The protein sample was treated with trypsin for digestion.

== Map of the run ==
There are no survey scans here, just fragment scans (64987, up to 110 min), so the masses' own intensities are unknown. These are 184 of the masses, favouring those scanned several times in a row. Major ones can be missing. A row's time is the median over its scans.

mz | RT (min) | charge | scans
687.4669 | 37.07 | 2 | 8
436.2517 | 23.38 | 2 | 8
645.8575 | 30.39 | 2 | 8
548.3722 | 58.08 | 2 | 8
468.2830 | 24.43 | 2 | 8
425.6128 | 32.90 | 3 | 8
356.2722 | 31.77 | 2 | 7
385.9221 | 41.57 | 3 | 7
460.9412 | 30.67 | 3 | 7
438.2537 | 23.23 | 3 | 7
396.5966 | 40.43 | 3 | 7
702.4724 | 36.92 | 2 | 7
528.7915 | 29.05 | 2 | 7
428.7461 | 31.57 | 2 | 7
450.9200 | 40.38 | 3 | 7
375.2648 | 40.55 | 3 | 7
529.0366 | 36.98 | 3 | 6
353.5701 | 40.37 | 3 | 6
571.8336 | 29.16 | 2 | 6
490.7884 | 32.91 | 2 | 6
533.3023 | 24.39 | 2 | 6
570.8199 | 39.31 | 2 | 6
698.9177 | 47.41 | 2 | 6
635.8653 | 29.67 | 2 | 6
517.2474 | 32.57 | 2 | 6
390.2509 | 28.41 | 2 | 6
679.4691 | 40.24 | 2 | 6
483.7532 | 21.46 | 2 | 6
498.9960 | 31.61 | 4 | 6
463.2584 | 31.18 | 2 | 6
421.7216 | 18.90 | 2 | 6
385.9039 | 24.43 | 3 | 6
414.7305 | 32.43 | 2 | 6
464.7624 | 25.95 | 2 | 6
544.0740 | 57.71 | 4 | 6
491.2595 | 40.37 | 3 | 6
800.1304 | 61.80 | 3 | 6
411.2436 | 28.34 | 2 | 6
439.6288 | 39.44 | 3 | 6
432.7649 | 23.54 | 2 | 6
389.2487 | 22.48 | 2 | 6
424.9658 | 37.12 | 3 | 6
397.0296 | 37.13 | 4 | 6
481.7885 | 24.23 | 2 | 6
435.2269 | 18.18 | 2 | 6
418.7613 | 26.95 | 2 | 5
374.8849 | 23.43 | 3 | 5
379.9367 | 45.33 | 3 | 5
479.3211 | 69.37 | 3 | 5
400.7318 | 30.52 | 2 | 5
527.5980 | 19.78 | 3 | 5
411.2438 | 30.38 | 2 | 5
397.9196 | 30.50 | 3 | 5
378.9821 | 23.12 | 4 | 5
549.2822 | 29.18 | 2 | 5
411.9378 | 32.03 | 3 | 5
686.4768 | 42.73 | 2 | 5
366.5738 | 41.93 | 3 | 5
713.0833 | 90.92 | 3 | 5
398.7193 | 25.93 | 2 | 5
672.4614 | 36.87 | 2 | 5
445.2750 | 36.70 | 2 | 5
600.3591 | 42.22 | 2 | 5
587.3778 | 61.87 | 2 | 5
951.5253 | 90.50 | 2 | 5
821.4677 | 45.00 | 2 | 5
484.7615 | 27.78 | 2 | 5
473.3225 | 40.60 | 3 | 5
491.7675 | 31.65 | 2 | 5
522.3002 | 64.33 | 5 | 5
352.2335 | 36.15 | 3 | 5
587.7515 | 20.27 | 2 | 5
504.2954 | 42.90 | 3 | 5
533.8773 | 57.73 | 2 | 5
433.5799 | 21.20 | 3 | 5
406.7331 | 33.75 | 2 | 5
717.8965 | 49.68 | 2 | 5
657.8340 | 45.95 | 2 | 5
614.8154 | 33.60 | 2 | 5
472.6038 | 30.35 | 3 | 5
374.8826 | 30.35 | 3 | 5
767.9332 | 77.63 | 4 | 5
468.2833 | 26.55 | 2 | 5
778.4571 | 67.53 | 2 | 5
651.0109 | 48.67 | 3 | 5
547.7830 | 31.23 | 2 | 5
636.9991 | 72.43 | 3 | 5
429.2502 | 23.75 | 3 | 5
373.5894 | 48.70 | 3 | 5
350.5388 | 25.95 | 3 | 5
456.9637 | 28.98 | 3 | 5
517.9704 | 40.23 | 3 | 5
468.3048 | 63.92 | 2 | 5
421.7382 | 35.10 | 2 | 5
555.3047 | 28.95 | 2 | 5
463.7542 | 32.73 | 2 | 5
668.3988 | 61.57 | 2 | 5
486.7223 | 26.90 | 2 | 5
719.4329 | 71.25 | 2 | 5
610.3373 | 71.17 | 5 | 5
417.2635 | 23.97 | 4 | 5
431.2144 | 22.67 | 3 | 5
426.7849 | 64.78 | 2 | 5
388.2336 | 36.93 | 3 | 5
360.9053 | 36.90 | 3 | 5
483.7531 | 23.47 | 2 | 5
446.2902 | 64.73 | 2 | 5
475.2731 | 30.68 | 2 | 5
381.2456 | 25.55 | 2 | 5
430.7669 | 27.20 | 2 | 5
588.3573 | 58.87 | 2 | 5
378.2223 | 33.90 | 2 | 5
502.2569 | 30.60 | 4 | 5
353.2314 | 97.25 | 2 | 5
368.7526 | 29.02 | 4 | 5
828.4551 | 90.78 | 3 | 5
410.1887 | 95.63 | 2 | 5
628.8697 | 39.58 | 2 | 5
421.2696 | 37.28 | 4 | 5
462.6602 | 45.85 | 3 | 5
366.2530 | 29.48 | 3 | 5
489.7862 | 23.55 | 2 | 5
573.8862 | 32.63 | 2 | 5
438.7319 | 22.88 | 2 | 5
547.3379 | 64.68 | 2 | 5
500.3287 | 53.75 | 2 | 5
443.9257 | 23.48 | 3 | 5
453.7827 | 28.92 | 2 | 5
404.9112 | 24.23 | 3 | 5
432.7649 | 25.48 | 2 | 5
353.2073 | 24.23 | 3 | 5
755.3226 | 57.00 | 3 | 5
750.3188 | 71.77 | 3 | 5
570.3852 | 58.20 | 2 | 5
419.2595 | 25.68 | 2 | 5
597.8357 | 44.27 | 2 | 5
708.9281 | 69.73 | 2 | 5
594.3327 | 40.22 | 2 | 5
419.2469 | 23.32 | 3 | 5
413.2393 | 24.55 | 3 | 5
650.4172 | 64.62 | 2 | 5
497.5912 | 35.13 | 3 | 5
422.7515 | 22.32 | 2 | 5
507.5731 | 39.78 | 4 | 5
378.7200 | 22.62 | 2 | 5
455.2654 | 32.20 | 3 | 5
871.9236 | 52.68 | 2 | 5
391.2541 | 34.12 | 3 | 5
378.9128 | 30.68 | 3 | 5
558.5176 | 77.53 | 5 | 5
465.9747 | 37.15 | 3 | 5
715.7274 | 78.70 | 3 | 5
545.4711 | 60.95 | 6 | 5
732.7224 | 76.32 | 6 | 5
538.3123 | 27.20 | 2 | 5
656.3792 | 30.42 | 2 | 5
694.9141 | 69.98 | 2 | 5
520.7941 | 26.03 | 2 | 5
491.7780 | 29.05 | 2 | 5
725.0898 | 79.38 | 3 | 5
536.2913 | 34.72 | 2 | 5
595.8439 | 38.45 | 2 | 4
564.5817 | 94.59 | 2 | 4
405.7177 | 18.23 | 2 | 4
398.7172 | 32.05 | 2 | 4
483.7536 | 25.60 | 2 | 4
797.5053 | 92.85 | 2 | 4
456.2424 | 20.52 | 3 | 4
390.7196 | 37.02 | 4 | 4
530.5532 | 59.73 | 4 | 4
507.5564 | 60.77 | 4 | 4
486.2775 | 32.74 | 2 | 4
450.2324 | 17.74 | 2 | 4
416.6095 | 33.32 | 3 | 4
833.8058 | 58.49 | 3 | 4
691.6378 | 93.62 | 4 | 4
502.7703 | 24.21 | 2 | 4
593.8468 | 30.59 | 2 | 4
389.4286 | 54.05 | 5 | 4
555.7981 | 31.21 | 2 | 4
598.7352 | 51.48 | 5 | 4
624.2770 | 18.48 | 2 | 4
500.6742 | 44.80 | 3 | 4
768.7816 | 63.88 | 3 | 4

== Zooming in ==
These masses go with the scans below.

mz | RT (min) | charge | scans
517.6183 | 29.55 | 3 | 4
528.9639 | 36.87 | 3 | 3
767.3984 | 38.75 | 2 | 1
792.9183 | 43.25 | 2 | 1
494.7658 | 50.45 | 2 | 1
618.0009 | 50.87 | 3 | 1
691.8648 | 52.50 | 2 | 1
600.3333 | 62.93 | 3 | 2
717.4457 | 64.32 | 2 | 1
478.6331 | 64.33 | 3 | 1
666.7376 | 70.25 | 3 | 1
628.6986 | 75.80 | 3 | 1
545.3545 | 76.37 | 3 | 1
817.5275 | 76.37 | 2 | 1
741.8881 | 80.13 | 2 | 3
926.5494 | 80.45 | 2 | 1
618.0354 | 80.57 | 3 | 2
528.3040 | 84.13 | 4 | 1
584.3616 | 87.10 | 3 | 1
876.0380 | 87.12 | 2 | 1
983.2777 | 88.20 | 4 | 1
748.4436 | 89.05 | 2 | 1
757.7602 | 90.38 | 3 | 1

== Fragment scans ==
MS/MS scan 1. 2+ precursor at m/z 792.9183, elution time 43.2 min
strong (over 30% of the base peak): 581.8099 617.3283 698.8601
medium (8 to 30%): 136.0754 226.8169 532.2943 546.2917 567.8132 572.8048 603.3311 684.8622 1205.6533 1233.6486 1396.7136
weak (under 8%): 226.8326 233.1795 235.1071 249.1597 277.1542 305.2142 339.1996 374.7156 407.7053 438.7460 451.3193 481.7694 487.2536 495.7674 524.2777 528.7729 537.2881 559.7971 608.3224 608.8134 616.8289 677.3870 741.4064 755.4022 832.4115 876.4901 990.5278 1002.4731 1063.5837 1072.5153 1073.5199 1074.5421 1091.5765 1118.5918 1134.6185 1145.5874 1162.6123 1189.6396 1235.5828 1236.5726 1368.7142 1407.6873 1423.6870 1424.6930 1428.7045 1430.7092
Potential peptides:
1) (+304.21)-RTDAQNTAAYIG (prob. 99%)
Marked peaks: 617.3283 b(9) 2+, 581.8099 b(8) 2+, 698.8601 b(10) 2+, 546.2917 b(7) 2+, 1233.6486 b(9), 1205.6533 a(9), 136.0754 imm Y, 1396.7136 b(10), 572.8048 b(8)-H2O 2+, 1368.7142 a(10), 677.3870 b(3), 249.1597 YI-CO internal, 495.7674 b(6) 2+, 537.2881 b(7)-H2O 2+, 1162.6123 b(8), 1134.6185 a(8), 608.8134 b(9)-NH3 2+, 755.4022 b(11) 2+, 277.1542 YI internal, 1063.5837 a(7), 608.3224 b(9)-H2O 2+, 1091.5765 b(7), 235.1071 AY internal, 487.2536 b(6)-NH3 2+, 990.5278 b(6), 876.4901 b(5), 1145.5874 b(8)-NH3, 305.2142 whole tag, 1074.5421 b(7)-NH3

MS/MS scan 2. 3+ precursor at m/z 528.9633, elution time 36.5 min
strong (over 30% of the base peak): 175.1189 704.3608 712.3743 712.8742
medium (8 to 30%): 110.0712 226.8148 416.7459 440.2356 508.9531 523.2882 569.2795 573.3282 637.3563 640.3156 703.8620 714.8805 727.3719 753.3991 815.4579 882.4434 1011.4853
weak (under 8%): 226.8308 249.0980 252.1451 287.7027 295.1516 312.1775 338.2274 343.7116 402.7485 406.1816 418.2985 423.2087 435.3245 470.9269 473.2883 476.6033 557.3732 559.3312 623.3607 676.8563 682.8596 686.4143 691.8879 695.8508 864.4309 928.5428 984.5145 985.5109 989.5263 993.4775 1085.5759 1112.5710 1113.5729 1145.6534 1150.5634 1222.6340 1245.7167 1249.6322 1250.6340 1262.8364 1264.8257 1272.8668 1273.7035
Potential peptides:
1) (+304.21)-LREEIAEQHR (prob. 99%)
Marked peaks: 175.1189 y(1), 640.3156 y(5), 637.3563 b(8) 2+, 110.0712 imm H, 753.3991 y(6), 573.3282 b(7) 2+, 440.2356 y(3), 523.2882 precursor-NH3 3+, 815.4579 b(4)-NH3, 1011.4853 y(8), 416.7459 b(4) 2+, 569.2795 y(4), 882.4434 y(7), 686.4143 b(3)-NH3, 418.2985 b(1), 557.3732 b(2)-NH3, 1145.6534 b(7), 1273.7035 b(8), 295.1516 y(2)-NH3, 287.7027 b(2) 2+, 312.1775 y(2), 1150.5634 y(9)-NH3, 1245.7167 a(8), 473.2883 b(5) 2+, 343.7116 b(3)-NH3 2+, 864.4309 y(7)-H2O, 993.4775 y(8)-H2O, 423.2087 y(3)-NH3, 928.5428 b(5)-NH3

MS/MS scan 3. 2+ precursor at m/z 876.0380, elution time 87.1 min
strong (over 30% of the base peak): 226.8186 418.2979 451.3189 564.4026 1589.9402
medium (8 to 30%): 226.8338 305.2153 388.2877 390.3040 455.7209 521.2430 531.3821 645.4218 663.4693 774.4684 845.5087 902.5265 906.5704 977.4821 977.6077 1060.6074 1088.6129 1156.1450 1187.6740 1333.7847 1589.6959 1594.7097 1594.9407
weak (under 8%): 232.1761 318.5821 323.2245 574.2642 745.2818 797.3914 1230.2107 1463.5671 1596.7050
Potential peptides:
1) (+304.21)-LLNEAGWVLK(+304.21) (prob. 99%)
Marked peaks: 451.3189 y(1), 418.2979 b(1), 564.4026 y(2), 902.5265 b(6), 774.4684 b(4), 1187.6740 b(8), 663.4693 y(3), 531.3821 b(2), 390.3040 a(1), 305.2153 whole tag, 845.5087 b(5), 1060.6074 a(7), 906.5704 y(5), 1088.6129 b(7), 977.6077 y(6), 1333.7847 y(9), 645.4218 b(3)

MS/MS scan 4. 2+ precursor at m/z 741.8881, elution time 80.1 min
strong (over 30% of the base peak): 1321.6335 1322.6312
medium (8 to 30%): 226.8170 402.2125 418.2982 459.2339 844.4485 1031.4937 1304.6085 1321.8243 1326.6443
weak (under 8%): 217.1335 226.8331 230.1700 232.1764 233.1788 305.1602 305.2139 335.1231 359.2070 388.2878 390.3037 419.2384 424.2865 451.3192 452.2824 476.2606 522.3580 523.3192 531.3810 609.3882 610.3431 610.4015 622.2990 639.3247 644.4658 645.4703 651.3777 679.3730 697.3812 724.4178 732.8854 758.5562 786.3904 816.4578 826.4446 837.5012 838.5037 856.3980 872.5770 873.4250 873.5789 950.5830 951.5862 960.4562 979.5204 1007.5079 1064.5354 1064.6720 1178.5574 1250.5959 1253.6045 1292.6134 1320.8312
Potential peptides:
1) (+304.21)-FASSFYGPFR (prob. 99%)
Marked peaks: 402.2125 y(3)-NH3, 1031.4937 y(9), 459.2339 y(4)-NH3, 844.4485 b(5), 305.2139 whole tag, 1064.5354 b(7), 452.2824 b(1), 697.3812 b(4), 476.2606 y(4), 960.4562 y(8), 1007.5079 b(6), 639.3247 y(5), 424.2865 a(1), 622.2990 y(5)-NH3, 419.2384 y(3), 873.4250 y(7), 786.3904 y(6), 679.3730 b(4)-H2O, 826.4446 b(5)-H2O, 979.5204 a(6), 523.3192 b(2), 305.1602 y(2)-NH3, 732.8854 precursor-H2O 2+, 816.4578 a(5), 856.3980 y(7)-NH3
Likely co-fragmented peptide: (+304.21)-IILLDSAK(+304.21), 2+, precursor 740.98. Ions: 451.3192 y(1), 522.3580 y(2), 531.3810 b(2), 609.3882 y(3), 644.4658 b(3), 724.4178 y(4), 837.5012 y(5), 872.5770 b(5), 950.5830 y(6)

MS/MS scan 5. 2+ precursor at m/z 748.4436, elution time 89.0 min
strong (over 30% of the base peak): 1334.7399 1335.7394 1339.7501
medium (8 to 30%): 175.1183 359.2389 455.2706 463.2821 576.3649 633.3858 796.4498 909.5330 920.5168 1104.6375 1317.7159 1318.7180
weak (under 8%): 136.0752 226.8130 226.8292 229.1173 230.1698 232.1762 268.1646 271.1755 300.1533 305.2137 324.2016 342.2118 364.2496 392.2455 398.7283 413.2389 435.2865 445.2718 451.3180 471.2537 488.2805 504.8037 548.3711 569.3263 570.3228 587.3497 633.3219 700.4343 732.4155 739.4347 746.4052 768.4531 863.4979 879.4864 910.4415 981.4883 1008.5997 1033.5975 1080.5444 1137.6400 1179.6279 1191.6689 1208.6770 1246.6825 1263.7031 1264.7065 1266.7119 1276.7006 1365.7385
Potential peptides:
1) (+304.21)-SAIGYIVEALR (prob. 99%)
Marked peaks: 796.4498 b(5), 359.2389 y(3), 909.5330 b(6), 920.5168 y(8), 175.1183 y(1), 463.2821 b(2), 633.3858 b(4), 1104.6375 y(10), 576.3649 b(3), 392.2455 b(1), 1137.6400 b(8), 1033.5975 y(9), 1008.5997 b(7), 1208.6770 b(9), 305.2137 whole tag, 271.1755 y(2)-NH3, 768.4531 a(5), 739.4347 precursor-H2O 2+, 136.0752 imm Y, 587.3497 y(5), 548.3711 a(3), 700.4343 y(6), 435.2865 a(2), 488.2805 y(4), 863.4979 y(7), 342.2118 y(3)-NH3, 300.1533 VEA internal, 364.2496 a(1), 445.2718 b(2)-H2O, 570.3228 y(5)-NH3, 471.2537 y(4)-NH3, 413.2389 IVEA internal

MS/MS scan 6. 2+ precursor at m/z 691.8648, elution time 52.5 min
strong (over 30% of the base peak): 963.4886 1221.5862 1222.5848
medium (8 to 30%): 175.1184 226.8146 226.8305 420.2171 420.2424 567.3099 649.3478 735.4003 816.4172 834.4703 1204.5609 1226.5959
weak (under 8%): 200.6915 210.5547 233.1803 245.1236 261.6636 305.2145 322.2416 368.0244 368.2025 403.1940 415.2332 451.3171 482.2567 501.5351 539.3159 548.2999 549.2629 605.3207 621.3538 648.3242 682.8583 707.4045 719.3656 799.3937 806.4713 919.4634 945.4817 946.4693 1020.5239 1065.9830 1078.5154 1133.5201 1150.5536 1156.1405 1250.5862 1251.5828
Potential peptides:
1) (+304.21)-DFPAVEGTSR (prob. 99%)
Marked peaks: 963.4886 y(9), 816.4172 y(8), 735.4003 b(4), 420.2424 b(1), 420.2171 y(4), 567.3099 b(2), 834.4703 b(5), 175.1184 y(1), 682.8583 precursor-H2O 2+, 245.1236 y(2)-NH3, 945.4817 b(6)-H2O, 305.2145 whole tag, 806.4713 a(5), 549.2629 y(5), 799.3937 y(8)-NH3, 539.3159 a(2), 1020.5239 b(7), 403.1940 y(4)-NH3, 719.3656 y(7), 946.4693 y(9)-NH3, 482.2567 y(9) 2+, 707.4045 a(4), 648.3242 y(6), 415.2332 FPAV internal

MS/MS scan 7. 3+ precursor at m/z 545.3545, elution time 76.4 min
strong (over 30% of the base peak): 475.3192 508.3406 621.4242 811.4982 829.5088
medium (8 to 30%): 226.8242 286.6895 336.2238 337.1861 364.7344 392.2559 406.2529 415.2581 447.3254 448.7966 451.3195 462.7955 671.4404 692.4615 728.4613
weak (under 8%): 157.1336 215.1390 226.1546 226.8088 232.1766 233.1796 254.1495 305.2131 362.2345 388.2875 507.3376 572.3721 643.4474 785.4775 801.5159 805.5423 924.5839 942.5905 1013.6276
Potential peptides:
1) (+304.21)-GIPVGTLAIGK(+304.21) (prob. 99%)
Marked peaks: 508.3406 y(2), 475.3192 b(2), 811.4982 b(6)-H2O, 621.4242 y(3), 829.5088 b(6), 671.4404 b(4), 728.4613 b(5), 692.4615 y(4), 451.3195 y(1), 447.3254 a(2), 362.2345 b(1), 254.1495 PVG internal, 1013.6276 b(8), 305.2131 whole tag, 643.4474 a(4), 942.5905 b(7), 801.5159 a(6), 805.5423 y(5), 215.1390 TL internal, 572.3721 b(3), 924.5839 b(7)-H2O

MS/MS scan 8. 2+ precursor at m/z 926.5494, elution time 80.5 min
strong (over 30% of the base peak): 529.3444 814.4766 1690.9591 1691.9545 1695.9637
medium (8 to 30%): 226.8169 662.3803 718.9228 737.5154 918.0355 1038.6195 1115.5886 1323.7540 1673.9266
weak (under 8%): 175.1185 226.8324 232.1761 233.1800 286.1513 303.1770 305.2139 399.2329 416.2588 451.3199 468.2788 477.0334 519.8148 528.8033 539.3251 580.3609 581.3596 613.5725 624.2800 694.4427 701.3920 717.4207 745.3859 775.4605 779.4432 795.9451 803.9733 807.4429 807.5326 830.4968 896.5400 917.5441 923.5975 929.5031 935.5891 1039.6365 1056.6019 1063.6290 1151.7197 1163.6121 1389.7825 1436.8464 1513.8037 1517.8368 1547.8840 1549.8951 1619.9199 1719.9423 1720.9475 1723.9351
Potential peptides:
1) (+304.21)-K(+304.21)WDLGDIIGAR (prob. 99%)
Marked peaks: 529.3444 y(5), 814.4766 y(8), 1038.6195 b(3), 662.3803 b(6) 2+, 1323.7540 b(6), 737.5154 b(1), 918.0355 precursor-NH3 2+, 1115.5886 y(10), 718.9228 b(7) 2+, 305.2139 whole tag, 701.3920 y(7), 917.5441 precursor-H2O 2+, 175.1185 y(1), 303.1770 y(3), 929.5031 y(9), 803.9733 b(9) 2+, 416.2588 y(4), 775.4605 b(8) 2+, 923.5975 b(2), 1436.8464 b(7), 399.2329 y(4)-NH3, 286.1513 y(3)-NH3

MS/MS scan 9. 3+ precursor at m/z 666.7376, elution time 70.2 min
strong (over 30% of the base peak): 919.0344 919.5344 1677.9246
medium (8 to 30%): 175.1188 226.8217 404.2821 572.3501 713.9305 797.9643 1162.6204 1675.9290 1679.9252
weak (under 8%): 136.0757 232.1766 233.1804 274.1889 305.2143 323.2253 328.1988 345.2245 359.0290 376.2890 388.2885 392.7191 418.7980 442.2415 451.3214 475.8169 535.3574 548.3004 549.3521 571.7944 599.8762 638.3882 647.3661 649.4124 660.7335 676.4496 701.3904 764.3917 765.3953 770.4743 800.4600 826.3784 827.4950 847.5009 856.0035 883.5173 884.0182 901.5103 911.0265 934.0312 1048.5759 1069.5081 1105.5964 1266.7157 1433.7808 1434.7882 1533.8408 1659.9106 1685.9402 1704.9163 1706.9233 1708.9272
Potential peptides:
1) (+304.21)-VK(+304.21)GGFTVELNGIR (prob. 99%)
Marked peaks: 713.9305 b(8) 2+, 404.2821 b(1), 797.9643 y(12) 2+, 572.3501 y(5), 175.1188 y(1), 1162.6204 y(11), 599.8762 b(6) 2+, 305.2143 whole tag, 856.0035 b(11) 2+, 901.5103 y(8), 649.4124 b(7) 2+, 376.2890 a(1), 770.4743 b(9) 2+, 701.3904 y(6), 345.2245 y(3), 827.4950 b(10) 2+, 1105.5964 y(10), 549.3521 b(5) 2+, 442.2415 y(4)-NH3, 800.4600 y(7), 660.7335 precursor-H2O 3+, 475.8169 b(4) 2+, 418.7980 b(2) 2+, 1048.5759 y(9), 328.1988 y(3)-NH3

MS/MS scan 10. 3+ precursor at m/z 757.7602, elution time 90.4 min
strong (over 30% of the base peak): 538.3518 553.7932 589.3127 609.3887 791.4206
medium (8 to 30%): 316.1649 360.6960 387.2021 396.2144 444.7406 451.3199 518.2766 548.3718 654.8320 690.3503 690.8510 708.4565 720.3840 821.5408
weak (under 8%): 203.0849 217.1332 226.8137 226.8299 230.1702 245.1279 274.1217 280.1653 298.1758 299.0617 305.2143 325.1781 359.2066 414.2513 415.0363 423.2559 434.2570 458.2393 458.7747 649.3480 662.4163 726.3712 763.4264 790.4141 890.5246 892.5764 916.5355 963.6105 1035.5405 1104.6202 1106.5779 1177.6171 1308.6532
Potential peptides:
1) (+304.21)-ESQAAPFAAMAALVASK(+304.21) (prob. 99%)
Marked peaks: 791.4206 b(5), 609.3887 y(3), 538.3518 y(2), 316.1649 APF internal, 708.4565 y(4), 451.3199 y(1), 387.2021 AAPF internal, 720.3840 b(4), 821.5408 y(5), 1177.6171 b(9), 245.1279 PF internal, 217.1332 PF-CO internal, 1106.5779 b(8), 892.5764 y(6), 649.3480 b(3), 274.1217 AAM internal, 1035.5405 b(7), 305.2143 whole tag, 963.6105 y(7), 434.2570 b(1), 203.0849 AM internal, 1308.6532 b(10), 763.4264 a(5)

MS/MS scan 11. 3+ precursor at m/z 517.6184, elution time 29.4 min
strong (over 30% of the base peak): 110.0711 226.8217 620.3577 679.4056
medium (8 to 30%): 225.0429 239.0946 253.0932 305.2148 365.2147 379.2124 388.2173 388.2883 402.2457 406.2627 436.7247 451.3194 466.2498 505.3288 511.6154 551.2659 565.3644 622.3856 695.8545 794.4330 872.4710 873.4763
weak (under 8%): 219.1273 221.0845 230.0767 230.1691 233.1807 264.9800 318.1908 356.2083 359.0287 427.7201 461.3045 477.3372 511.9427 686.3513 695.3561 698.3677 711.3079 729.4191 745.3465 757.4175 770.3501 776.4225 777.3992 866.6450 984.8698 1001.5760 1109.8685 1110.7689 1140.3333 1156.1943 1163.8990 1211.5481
Potential peptides:
1) (+304.21)-TVDHN(+0.98)GGNK(+304.21) (prob. 99%)
Marked peaks: 620.3577 b(3), 679.4056 y(4), 110.0711 imm H, 794.4330 y(5), 451.3194 y(1), 436.7247 b(5) 2+, 406.2627 b(1), 505.3288 b(2), 379.2124 b(4) 2+, 466.2498 y(6) 2+, 622.3856 y(3), 305.2148 whole tag, 511.6154 precursor-H2O 3+, 253.0932 DH internal, 565.3644 y(2), 427.7201 b(5)-H2O 2+, 757.4175 b(4), 511.9427 precursor-NH3 3+, 230.0767 N(+0.98)GG internal, 477.3372 a(2), 729.4191 a(4), 777.3992 y(5)-NH3

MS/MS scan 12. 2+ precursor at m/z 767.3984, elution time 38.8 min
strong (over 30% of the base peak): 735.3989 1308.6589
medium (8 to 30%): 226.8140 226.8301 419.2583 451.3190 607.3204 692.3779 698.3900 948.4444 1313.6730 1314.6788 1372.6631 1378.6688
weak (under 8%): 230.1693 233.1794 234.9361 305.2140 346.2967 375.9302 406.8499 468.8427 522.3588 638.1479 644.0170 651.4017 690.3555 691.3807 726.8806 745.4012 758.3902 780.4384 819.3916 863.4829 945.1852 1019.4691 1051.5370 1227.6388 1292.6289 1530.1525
Potential peptides:
1) (+304.21)-NGMM(+15.99)EEAK(+304.21) (prob. 90%)
Marked peaks: 735.3989 precursor-CH4SO 2+, 451.3190 y(1), 607.3204 b(3), 948.4444 b(6)-CH4SO, 419.2583 b(1), 651.4017 y(3), 522.3588 y(2), 305.2140 whole tag, 863.4829 y(5)-CH4SO, 1051.5370 y(7)-CH4SO, 780.4384 y(4), 758.3902 precursor-H2O 2+, 690.3555 b(4)-CH4SO

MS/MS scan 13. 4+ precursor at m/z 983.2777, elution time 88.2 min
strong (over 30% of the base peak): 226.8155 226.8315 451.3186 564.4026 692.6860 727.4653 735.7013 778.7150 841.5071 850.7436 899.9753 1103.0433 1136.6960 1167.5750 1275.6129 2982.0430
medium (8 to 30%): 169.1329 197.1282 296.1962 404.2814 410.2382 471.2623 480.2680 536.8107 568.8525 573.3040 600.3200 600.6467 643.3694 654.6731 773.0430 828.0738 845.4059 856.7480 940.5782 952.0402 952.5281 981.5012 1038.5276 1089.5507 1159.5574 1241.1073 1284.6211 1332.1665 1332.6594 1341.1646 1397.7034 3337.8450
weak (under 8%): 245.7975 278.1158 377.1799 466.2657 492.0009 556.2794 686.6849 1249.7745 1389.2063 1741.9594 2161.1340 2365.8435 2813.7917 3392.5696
Potential peptides:
1) (+304.21)-VMVTSHLGRPTEGEYNEEFSLLPVVNYLK(+304.21) (prob. 99%)
Marked peaks: 778.7150 b(18) 3+, 1136.6960 y(7), 451.3186 y(1), 564.4026 y(2), 735.7013 b(17) 3+, 841.5071 y(4), 692.6860 b(16) 3+, 1167.5750 b(18) 2+, 899.9753 b(14) 2+, 1275.6129 b(20)-H2O 2+, 1103.0433 b(17) 2+, 727.4653 y(3), 981.5012 b(15) 2+, 940.5782 y(5), 480.2680 b(6) 2+, 856.7480 b(20) 3+, 568.8525 y(7) 2+, 1341.1646 b(21) 2+, 1332.6594 b(21)-NH3 2+, 1284.6211 b(20) 2+, 197.1282 PV internal, 1038.5276 b(16) 2+, 643.3694 b(9) 2+, 169.1329 PV-CO internal, 410.2382 PVVN internal, 654.6731 b(15) 3+, 1241.1073 b(19) 2+, 404.2814 b(1), 536.8107 b(7) 2+, 296.1962 PVV internal, 600.3200 b(14) 3+, 1397.7034 b(22) 2+, 573.3040 PVVNY internal, 1332.1665 b(21)-H2O 2+, 471.2623 b(6)-H2O 2+, 1249.7745 y(8), 377.1799 VNY internal

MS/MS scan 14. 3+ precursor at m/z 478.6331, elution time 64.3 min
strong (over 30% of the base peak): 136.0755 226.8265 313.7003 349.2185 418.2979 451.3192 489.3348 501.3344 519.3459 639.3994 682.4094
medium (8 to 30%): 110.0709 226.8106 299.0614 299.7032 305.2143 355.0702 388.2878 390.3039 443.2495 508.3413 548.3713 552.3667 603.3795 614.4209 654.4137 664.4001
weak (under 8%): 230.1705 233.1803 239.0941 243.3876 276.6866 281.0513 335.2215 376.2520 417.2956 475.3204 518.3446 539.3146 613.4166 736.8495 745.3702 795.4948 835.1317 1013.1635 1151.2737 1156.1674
Potential peptides:
1) (+304.21)-LTYISTK(+304.21) (prob. 98%)
Marked peaks: 519.3459 b(2), 682.4094 b(3), 451.3192 y(1), 418.2979 b(1), 639.3994 y(3), 136.0755 imm Y, 501.3344 b(2)-H2O, 552.3667 y(2), 654.4137 a(3), 664.4001 b(3)-H2O, 305.2143 whole tag, 390.3039 a(1), 276.6866 y(2) 2+, 795.4948 b(4)

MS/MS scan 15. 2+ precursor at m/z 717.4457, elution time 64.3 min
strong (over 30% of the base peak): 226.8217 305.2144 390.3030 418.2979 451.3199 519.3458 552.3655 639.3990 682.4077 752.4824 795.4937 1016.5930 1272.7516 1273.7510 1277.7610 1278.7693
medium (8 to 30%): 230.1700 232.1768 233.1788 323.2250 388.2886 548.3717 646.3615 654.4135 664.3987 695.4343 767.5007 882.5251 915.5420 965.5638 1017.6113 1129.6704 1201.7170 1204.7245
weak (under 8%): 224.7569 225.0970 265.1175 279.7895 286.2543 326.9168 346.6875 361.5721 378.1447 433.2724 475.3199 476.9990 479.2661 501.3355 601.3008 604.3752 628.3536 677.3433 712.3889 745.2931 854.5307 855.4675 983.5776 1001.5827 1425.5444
The same neutral mass as scan 14, in a different charge state and at about the same time. The peaks in common include that scan's b(1), b(2), b(3), b(4), y(1), y(2) and y(3).
Potential peptides:
1) (+304.21)-LTYISTK(+304.21) (prob. 99%)
Marked peaks: 639.3990 y(3), 418.2979 b(1), 682.4077 b(3), 795.4937 b(4), 1016.5930 y(6), 451.3199 y(1), 519.3458 b(2), 305.2144 whole tag, 390.3030 a(1), 752.4824 y(4), 552.3655 y(2), 915.5420 y(5), 882.5251 b(5), 654.4135 a(3), 664.3987 b(3)-H2O, 767.5007 a(4), 965.5638 b(6)-H2O, 501.3355 b(2)-H2O, 983.5776 b(6), 265.1175 TY internal, 854.5307 a(5)

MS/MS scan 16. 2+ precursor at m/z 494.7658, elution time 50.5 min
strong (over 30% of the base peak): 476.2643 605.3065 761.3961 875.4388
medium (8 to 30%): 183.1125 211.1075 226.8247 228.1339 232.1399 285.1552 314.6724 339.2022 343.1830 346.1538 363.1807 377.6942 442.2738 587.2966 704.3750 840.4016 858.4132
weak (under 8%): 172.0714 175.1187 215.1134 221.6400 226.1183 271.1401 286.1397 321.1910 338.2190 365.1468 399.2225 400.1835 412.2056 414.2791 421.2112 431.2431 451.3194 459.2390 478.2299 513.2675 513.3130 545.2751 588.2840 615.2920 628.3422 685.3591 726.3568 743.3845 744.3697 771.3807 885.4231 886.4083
Potential peptides:
1) LNGVELMGR (prob. 99%)
Marked peaks: 605.3065 y(5), 761.3961 y(7), 476.2643 y(4), 875.4388 y(8), 285.1552 b(3), 363.1807 y(3), 587.2966 y(5)-H2O, 704.3750 y(6), 858.4132 y(8)-NH3, 228.1339 b(2), 346.1538 y(3)-NH3, 211.1075 b(2)-NH3, 232.1399 y(2), 175.1187 y(1), 286.1397 GVE internal, 172.0714 NG internal, 215.1134 y(2)-NH3, 271.1401 NGV internal, 399.2225 GVEL internal, 459.2390 y(4)-NH3, 588.2840 y(5)-NH3, 744.3697 y(7)-NH3, 400.1835 NGVE internal, 513.2675 b(5), 743.3845 y(7)-H2O

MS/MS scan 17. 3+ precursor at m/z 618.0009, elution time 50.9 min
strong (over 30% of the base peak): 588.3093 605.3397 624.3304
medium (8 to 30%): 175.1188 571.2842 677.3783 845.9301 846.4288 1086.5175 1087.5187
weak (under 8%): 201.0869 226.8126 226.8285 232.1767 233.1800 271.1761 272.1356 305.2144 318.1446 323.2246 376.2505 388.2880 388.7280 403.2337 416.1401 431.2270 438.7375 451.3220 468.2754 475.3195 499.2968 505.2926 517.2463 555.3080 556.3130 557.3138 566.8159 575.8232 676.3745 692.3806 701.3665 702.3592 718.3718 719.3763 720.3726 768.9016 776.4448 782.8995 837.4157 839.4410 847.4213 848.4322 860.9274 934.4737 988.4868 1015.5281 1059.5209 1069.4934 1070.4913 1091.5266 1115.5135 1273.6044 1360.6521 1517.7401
Potential peptides:
1) (+304.21)-AVSDVAERDPGYLR (prob. 99%)
Marked peaks: 605.3397 y(5), 588.3093 y(10) 2+, 624.3304 b(9) 2+, 677.3783 b(4), 175.1188 y(1), 782.8995 b(12) 2+, 701.3665 b(11) 2+, 438.7375 y(7) 2+, 376.2505 b(1), 475.3195 b(2), 720.3726 y(6), 1059.5209 y(9)-NH3, 776.4448 b(5), 839.4410 b(13) 2+, 988.4868 y(8)-NH3, 318.1446 PGY internal, 1360.6521 y(12)-NH3, 566.8159 b(8) 2+, 305.2144 whole tag, 271.1761 y(2)-NH3, 1273.6044 y(11)-NH3, 702.3592 y(6)-H2O, 201.0869 AE internal, 431.2270 PGYL internal, 272.1356 RD internal

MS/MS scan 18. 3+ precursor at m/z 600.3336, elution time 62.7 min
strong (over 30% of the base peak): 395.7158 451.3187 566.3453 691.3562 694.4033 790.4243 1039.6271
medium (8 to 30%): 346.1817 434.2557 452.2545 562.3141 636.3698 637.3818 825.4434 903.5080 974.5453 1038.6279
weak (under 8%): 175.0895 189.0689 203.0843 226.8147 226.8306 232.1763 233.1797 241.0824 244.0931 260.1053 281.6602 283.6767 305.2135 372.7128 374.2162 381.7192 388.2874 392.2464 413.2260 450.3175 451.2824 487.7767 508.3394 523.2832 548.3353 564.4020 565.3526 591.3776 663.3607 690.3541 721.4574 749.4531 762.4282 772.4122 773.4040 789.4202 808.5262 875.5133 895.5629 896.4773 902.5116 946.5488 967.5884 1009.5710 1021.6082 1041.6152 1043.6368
Potential peptides:
1) (+304.21)-EQEVLAMGADK(+304.21) (prob. 99%)
Marked peaks: 691.3562 b(3), 790.4243 b(4), 694.4033 y(4), 451.3187 y(1), 566.3453 y(2), 903.5080 b(5), 974.5453 b(6), 637.3818 y(3), 825.4434 y(5), 562.3141 b(2), 434.2557 b(1), 762.4282 a(4), 305.2135 whole tag, 896.4773 y(6), 260.1053 AMG internal, 663.3607 a(3), 175.0895 AM-CO internal, 189.0689 MG internal, 772.4122 b(4)-H2O, 203.0843 AM internal, 1009.5710 y(7), 548.3353 y(2)-H2O, 875.5133 a(5), 283.6767 y(2) 2+, 244.0931 GAD internal, 773.4040 b(4)-NH3, 946.5488 a(6), 413.2260 y(5) 2+

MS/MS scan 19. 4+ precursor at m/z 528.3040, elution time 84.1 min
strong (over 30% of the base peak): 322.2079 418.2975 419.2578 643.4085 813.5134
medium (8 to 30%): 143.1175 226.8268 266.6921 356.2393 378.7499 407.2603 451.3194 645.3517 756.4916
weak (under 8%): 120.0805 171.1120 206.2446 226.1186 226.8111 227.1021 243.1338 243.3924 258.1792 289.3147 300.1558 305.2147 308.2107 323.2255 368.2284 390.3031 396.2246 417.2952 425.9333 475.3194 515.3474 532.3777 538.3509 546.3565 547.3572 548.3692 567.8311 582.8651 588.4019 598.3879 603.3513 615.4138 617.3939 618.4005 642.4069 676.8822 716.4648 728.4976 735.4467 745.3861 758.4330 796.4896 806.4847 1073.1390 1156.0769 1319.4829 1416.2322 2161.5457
Potential peptides:
1) (+304.21)-NPEIFANTLAHFK(+304.21) (prob. 99%)
Marked peaks: 419.2578 b(1), 645.3517 b(3), 451.3194 y(1), 676.8822 y(9) 2+, 598.3879 y(2), 120.0805 imm F, 735.4467 y(3), 305.2147 whole tag, 603.3513 y(8) 2+, 758.4330 b(4), 806.4847 y(4), 567.8311 y(7) 2+, 368.2284 y(3) 2+

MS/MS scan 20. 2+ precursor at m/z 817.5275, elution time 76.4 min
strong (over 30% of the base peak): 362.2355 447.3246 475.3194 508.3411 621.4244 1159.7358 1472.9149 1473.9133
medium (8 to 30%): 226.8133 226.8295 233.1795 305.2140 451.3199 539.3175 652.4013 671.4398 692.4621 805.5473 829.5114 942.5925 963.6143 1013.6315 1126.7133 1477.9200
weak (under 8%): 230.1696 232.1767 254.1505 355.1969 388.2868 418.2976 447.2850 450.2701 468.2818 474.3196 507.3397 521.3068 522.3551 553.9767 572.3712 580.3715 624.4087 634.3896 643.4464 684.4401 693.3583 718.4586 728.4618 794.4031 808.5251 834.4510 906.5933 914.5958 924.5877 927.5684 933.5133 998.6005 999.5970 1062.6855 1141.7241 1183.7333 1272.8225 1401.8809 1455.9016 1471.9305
Same neutral mass as scan 7, at another charge and at about the same time. Shared peaks include that scan's b(6), b(7), b(8), y(1), y(2), y(3), y(4) and y(5).
Potential peptides:
1) (+304.21)-GIPVGTLAIGK(+304.21) (prob. 99%)
Marked peaks: 475.3194 b(2), 1159.7358 y(9), 508.3411 y(2), 362.2355 b(1), 447.3246 a(2), 621.4244 y(3), 692.4621 y(4), 963.6143 y(7), 1013.6315 b(8), 671.4398 b(4), 1126.7133 b(9), 451.3199 y(1), 829.5114 b(6), 942.5925 b(7), 305.2140 whole tag, 539.3175 PVGTLA internal, 805.5473 y(5), 728.4618 b(5), 906.5933 y(6), 643.4464 a(4), 1141.7241 y(9)-H2O, 808.5251 precursor-H2O 2+, 1062.6855 y(8), 1272.8225 y(10), 1183.7333 b(10), 572.3712 b(3), 580.3715 y(9) 2+, 468.2818 PVGTL internal, 924.5877 b(7)-H2O, 914.5958 a(7), 355.1969 PVGT internal, 254.1505 PVG internal

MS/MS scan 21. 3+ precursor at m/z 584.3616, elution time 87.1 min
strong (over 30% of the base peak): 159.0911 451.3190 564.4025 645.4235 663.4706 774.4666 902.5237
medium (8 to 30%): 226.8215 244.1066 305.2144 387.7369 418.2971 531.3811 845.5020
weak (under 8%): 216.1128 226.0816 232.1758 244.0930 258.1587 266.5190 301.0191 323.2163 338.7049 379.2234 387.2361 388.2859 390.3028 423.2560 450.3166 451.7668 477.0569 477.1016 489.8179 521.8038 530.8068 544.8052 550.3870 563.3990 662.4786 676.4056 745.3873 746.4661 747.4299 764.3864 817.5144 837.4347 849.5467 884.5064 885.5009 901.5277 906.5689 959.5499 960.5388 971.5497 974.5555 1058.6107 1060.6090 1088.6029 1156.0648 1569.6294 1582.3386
The same neutral mass as scan 3, at another charge and at about the same time. The peaks in common include that scan's b(4), b(5), b(6), b(7), y(1), y(2), y(3) and y(5).
Potential peptides:
1) (+304.21)-LLNEAGWVLK(+304.21) (prob. 99%)
Marked peaks: 902.5237 b(6), 564.4025 y(2), 451.3190 y(1), 159.0911 imm W, 663.4706 y(3), 645.4235 b(3), 774.4666 b(4), 845.5020 b(5), 418.2971 b(1), 531.3811 b(2), 244.1066 GW internal, 305.2144 whole tag, 1060.6090 a(7), 216.1128 GW-CO internal, 390.3028 a(1), 906.5689 y(5), 1088.6029 b(7), 885.5009 b(6)-NH3, 244.0930 NE internal, 849.5467 y(4), 884.5064 b(6)-H2O, 746.4661 a(4), 226.0816 NE-H2O internal

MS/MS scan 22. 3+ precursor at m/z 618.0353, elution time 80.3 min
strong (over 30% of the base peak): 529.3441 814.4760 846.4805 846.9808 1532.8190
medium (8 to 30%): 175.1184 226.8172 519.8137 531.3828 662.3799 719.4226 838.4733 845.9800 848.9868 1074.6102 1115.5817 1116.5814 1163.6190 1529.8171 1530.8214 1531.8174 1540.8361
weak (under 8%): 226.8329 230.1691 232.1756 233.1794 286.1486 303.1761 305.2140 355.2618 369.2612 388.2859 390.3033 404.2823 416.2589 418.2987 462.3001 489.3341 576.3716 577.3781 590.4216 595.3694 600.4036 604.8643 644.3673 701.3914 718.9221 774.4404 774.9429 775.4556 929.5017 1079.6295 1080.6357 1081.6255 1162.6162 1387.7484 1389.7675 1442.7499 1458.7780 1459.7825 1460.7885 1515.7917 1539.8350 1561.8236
Same neutral mass as scan 8, in a different charge state and at about the same time. The peaks in common include scan 8's y(1), y(3), y(4), y(5), y(7), y(8), y(9) and y(10).
Potential peptides:
1) (+304.21)-K(+304.21)WDLGDIIGAR (prob. 99%)
Marked peaks: 529.3441 y(5), 814.4760 y(8), 662.3799 b(6) 2+, 519.8137 b(3) 2+, 175.1184 y(1), 1116.5814 y(10) isotope, 719.4226 b(7) 2+ isotope, 1115.5817 y(10), 718.9221 b(7) 2+, 701.3914 y(7), 929.5017 y(9), 369.2612 b(1) 2+, 305.2140 whole tag, 416.2589 y(4), 286.1486 y(3)-NH3, 303.1761 y(3), 775.4556 b(8) 2+, 604.8643 b(5) 2+, 644.3673 y(6), 462.3001 b(2) 2+

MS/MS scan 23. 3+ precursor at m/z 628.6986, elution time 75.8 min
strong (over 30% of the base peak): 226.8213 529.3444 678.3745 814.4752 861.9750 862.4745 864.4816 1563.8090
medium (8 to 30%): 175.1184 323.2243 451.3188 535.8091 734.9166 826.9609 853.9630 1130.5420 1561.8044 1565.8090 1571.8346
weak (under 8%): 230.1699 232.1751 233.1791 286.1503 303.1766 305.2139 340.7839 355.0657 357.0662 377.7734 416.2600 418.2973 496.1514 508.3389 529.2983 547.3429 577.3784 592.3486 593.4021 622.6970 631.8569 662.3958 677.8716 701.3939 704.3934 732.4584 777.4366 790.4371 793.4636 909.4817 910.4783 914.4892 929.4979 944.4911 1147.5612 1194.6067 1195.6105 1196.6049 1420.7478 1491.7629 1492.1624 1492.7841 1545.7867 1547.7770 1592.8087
Against scan 8, this peptide measures about 31.99 Da heavier. Shared peaks include that scan's y(1), y(3), y(4), y(5), y(7), y(8) and y(9). Shifted by that mass, divided by the ion's charge: scan 8's b(6) 2+ to 678.3745, b(7) 2+ to 734.9166, y(10) to 1147.5612.
Potential peptides:
1) (+304.21)-K(+304.21)W(+31.99)DLGDIIGAR (prob. 90%)
Marked peaks: 529.3444 y(5), 678.3745 b(6) 2+, 814.4752 y(8), 1130.5420 y(10)-NH3, 535.8091 b(3) 2+, 734.9166 b(7) 2+, 175.1184 y(1), 416.2600 y(4), 701.3939 y(7), 303.1766 y(3), 305.2139 whole tag, 1147.5612 y(10), 286.1503 y(3)-NH3, 622.6970 precursor-H2O 3+, 592.3486 b(4) 2+, 929.4979 y(9)

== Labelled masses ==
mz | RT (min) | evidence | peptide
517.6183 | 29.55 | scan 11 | (+304.21)-TVDHN(+0.98)GGNK(+304.21)
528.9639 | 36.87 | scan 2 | (+304.21)-LREEIAEQHR
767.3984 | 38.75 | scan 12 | (+304.21)-NGMM(+15.99)EEAK(+304.21)
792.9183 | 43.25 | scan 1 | (+304.21)-RTDAQNTAAYIG
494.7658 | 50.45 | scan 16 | LNGVELMGR
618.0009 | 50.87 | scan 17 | (+304.21)-AVSDVAERDPGYLR
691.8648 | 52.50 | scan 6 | (+304.21)-DFPAVEGTSR
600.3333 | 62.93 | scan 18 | (+304.21)-EQEVLAMGADK(+304.21)
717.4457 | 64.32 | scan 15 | (+304.21)-LTYISTK(+304.21)
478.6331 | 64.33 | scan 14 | (+304.21)-LTYISTK(+304.21)
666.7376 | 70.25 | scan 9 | (+304.21)-VK(+304.21)GGFTVELNGIR
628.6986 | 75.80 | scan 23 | (+304.21)-K(+304.21)W(+31.99)DLGDIIGAR
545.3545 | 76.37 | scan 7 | (+304.21)-GIPVGTLAIGK(+304.21)
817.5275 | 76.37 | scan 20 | (+304.21)-GIPVGTLAIGK(+304.21)
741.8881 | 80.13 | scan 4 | (+304.21)-FASSFYGPFR
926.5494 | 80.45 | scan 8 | (+304.21)-K(+304.21)WDLGDIIGAR
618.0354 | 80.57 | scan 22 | (+304.21)-K(+304.21)WDLGDIIGAR
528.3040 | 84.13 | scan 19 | (+304.21)-NPEIFANTLAHFK(+304.21)
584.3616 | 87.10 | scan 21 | (+304.21)-LLNEAGWVLK(+304.21)
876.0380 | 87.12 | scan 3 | (+304.21)-LLNEAGWVLK(+304.21)
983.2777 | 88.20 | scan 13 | (+304.21)-VMVTSHLGRPTEGEYNEEFSLLPVVNYLK(+304.21)
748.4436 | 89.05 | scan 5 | (+304.21)-SAIGYIVEALR
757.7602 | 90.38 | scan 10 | (+304.21)-ESQAAPFAAMAALVASK(+304.21)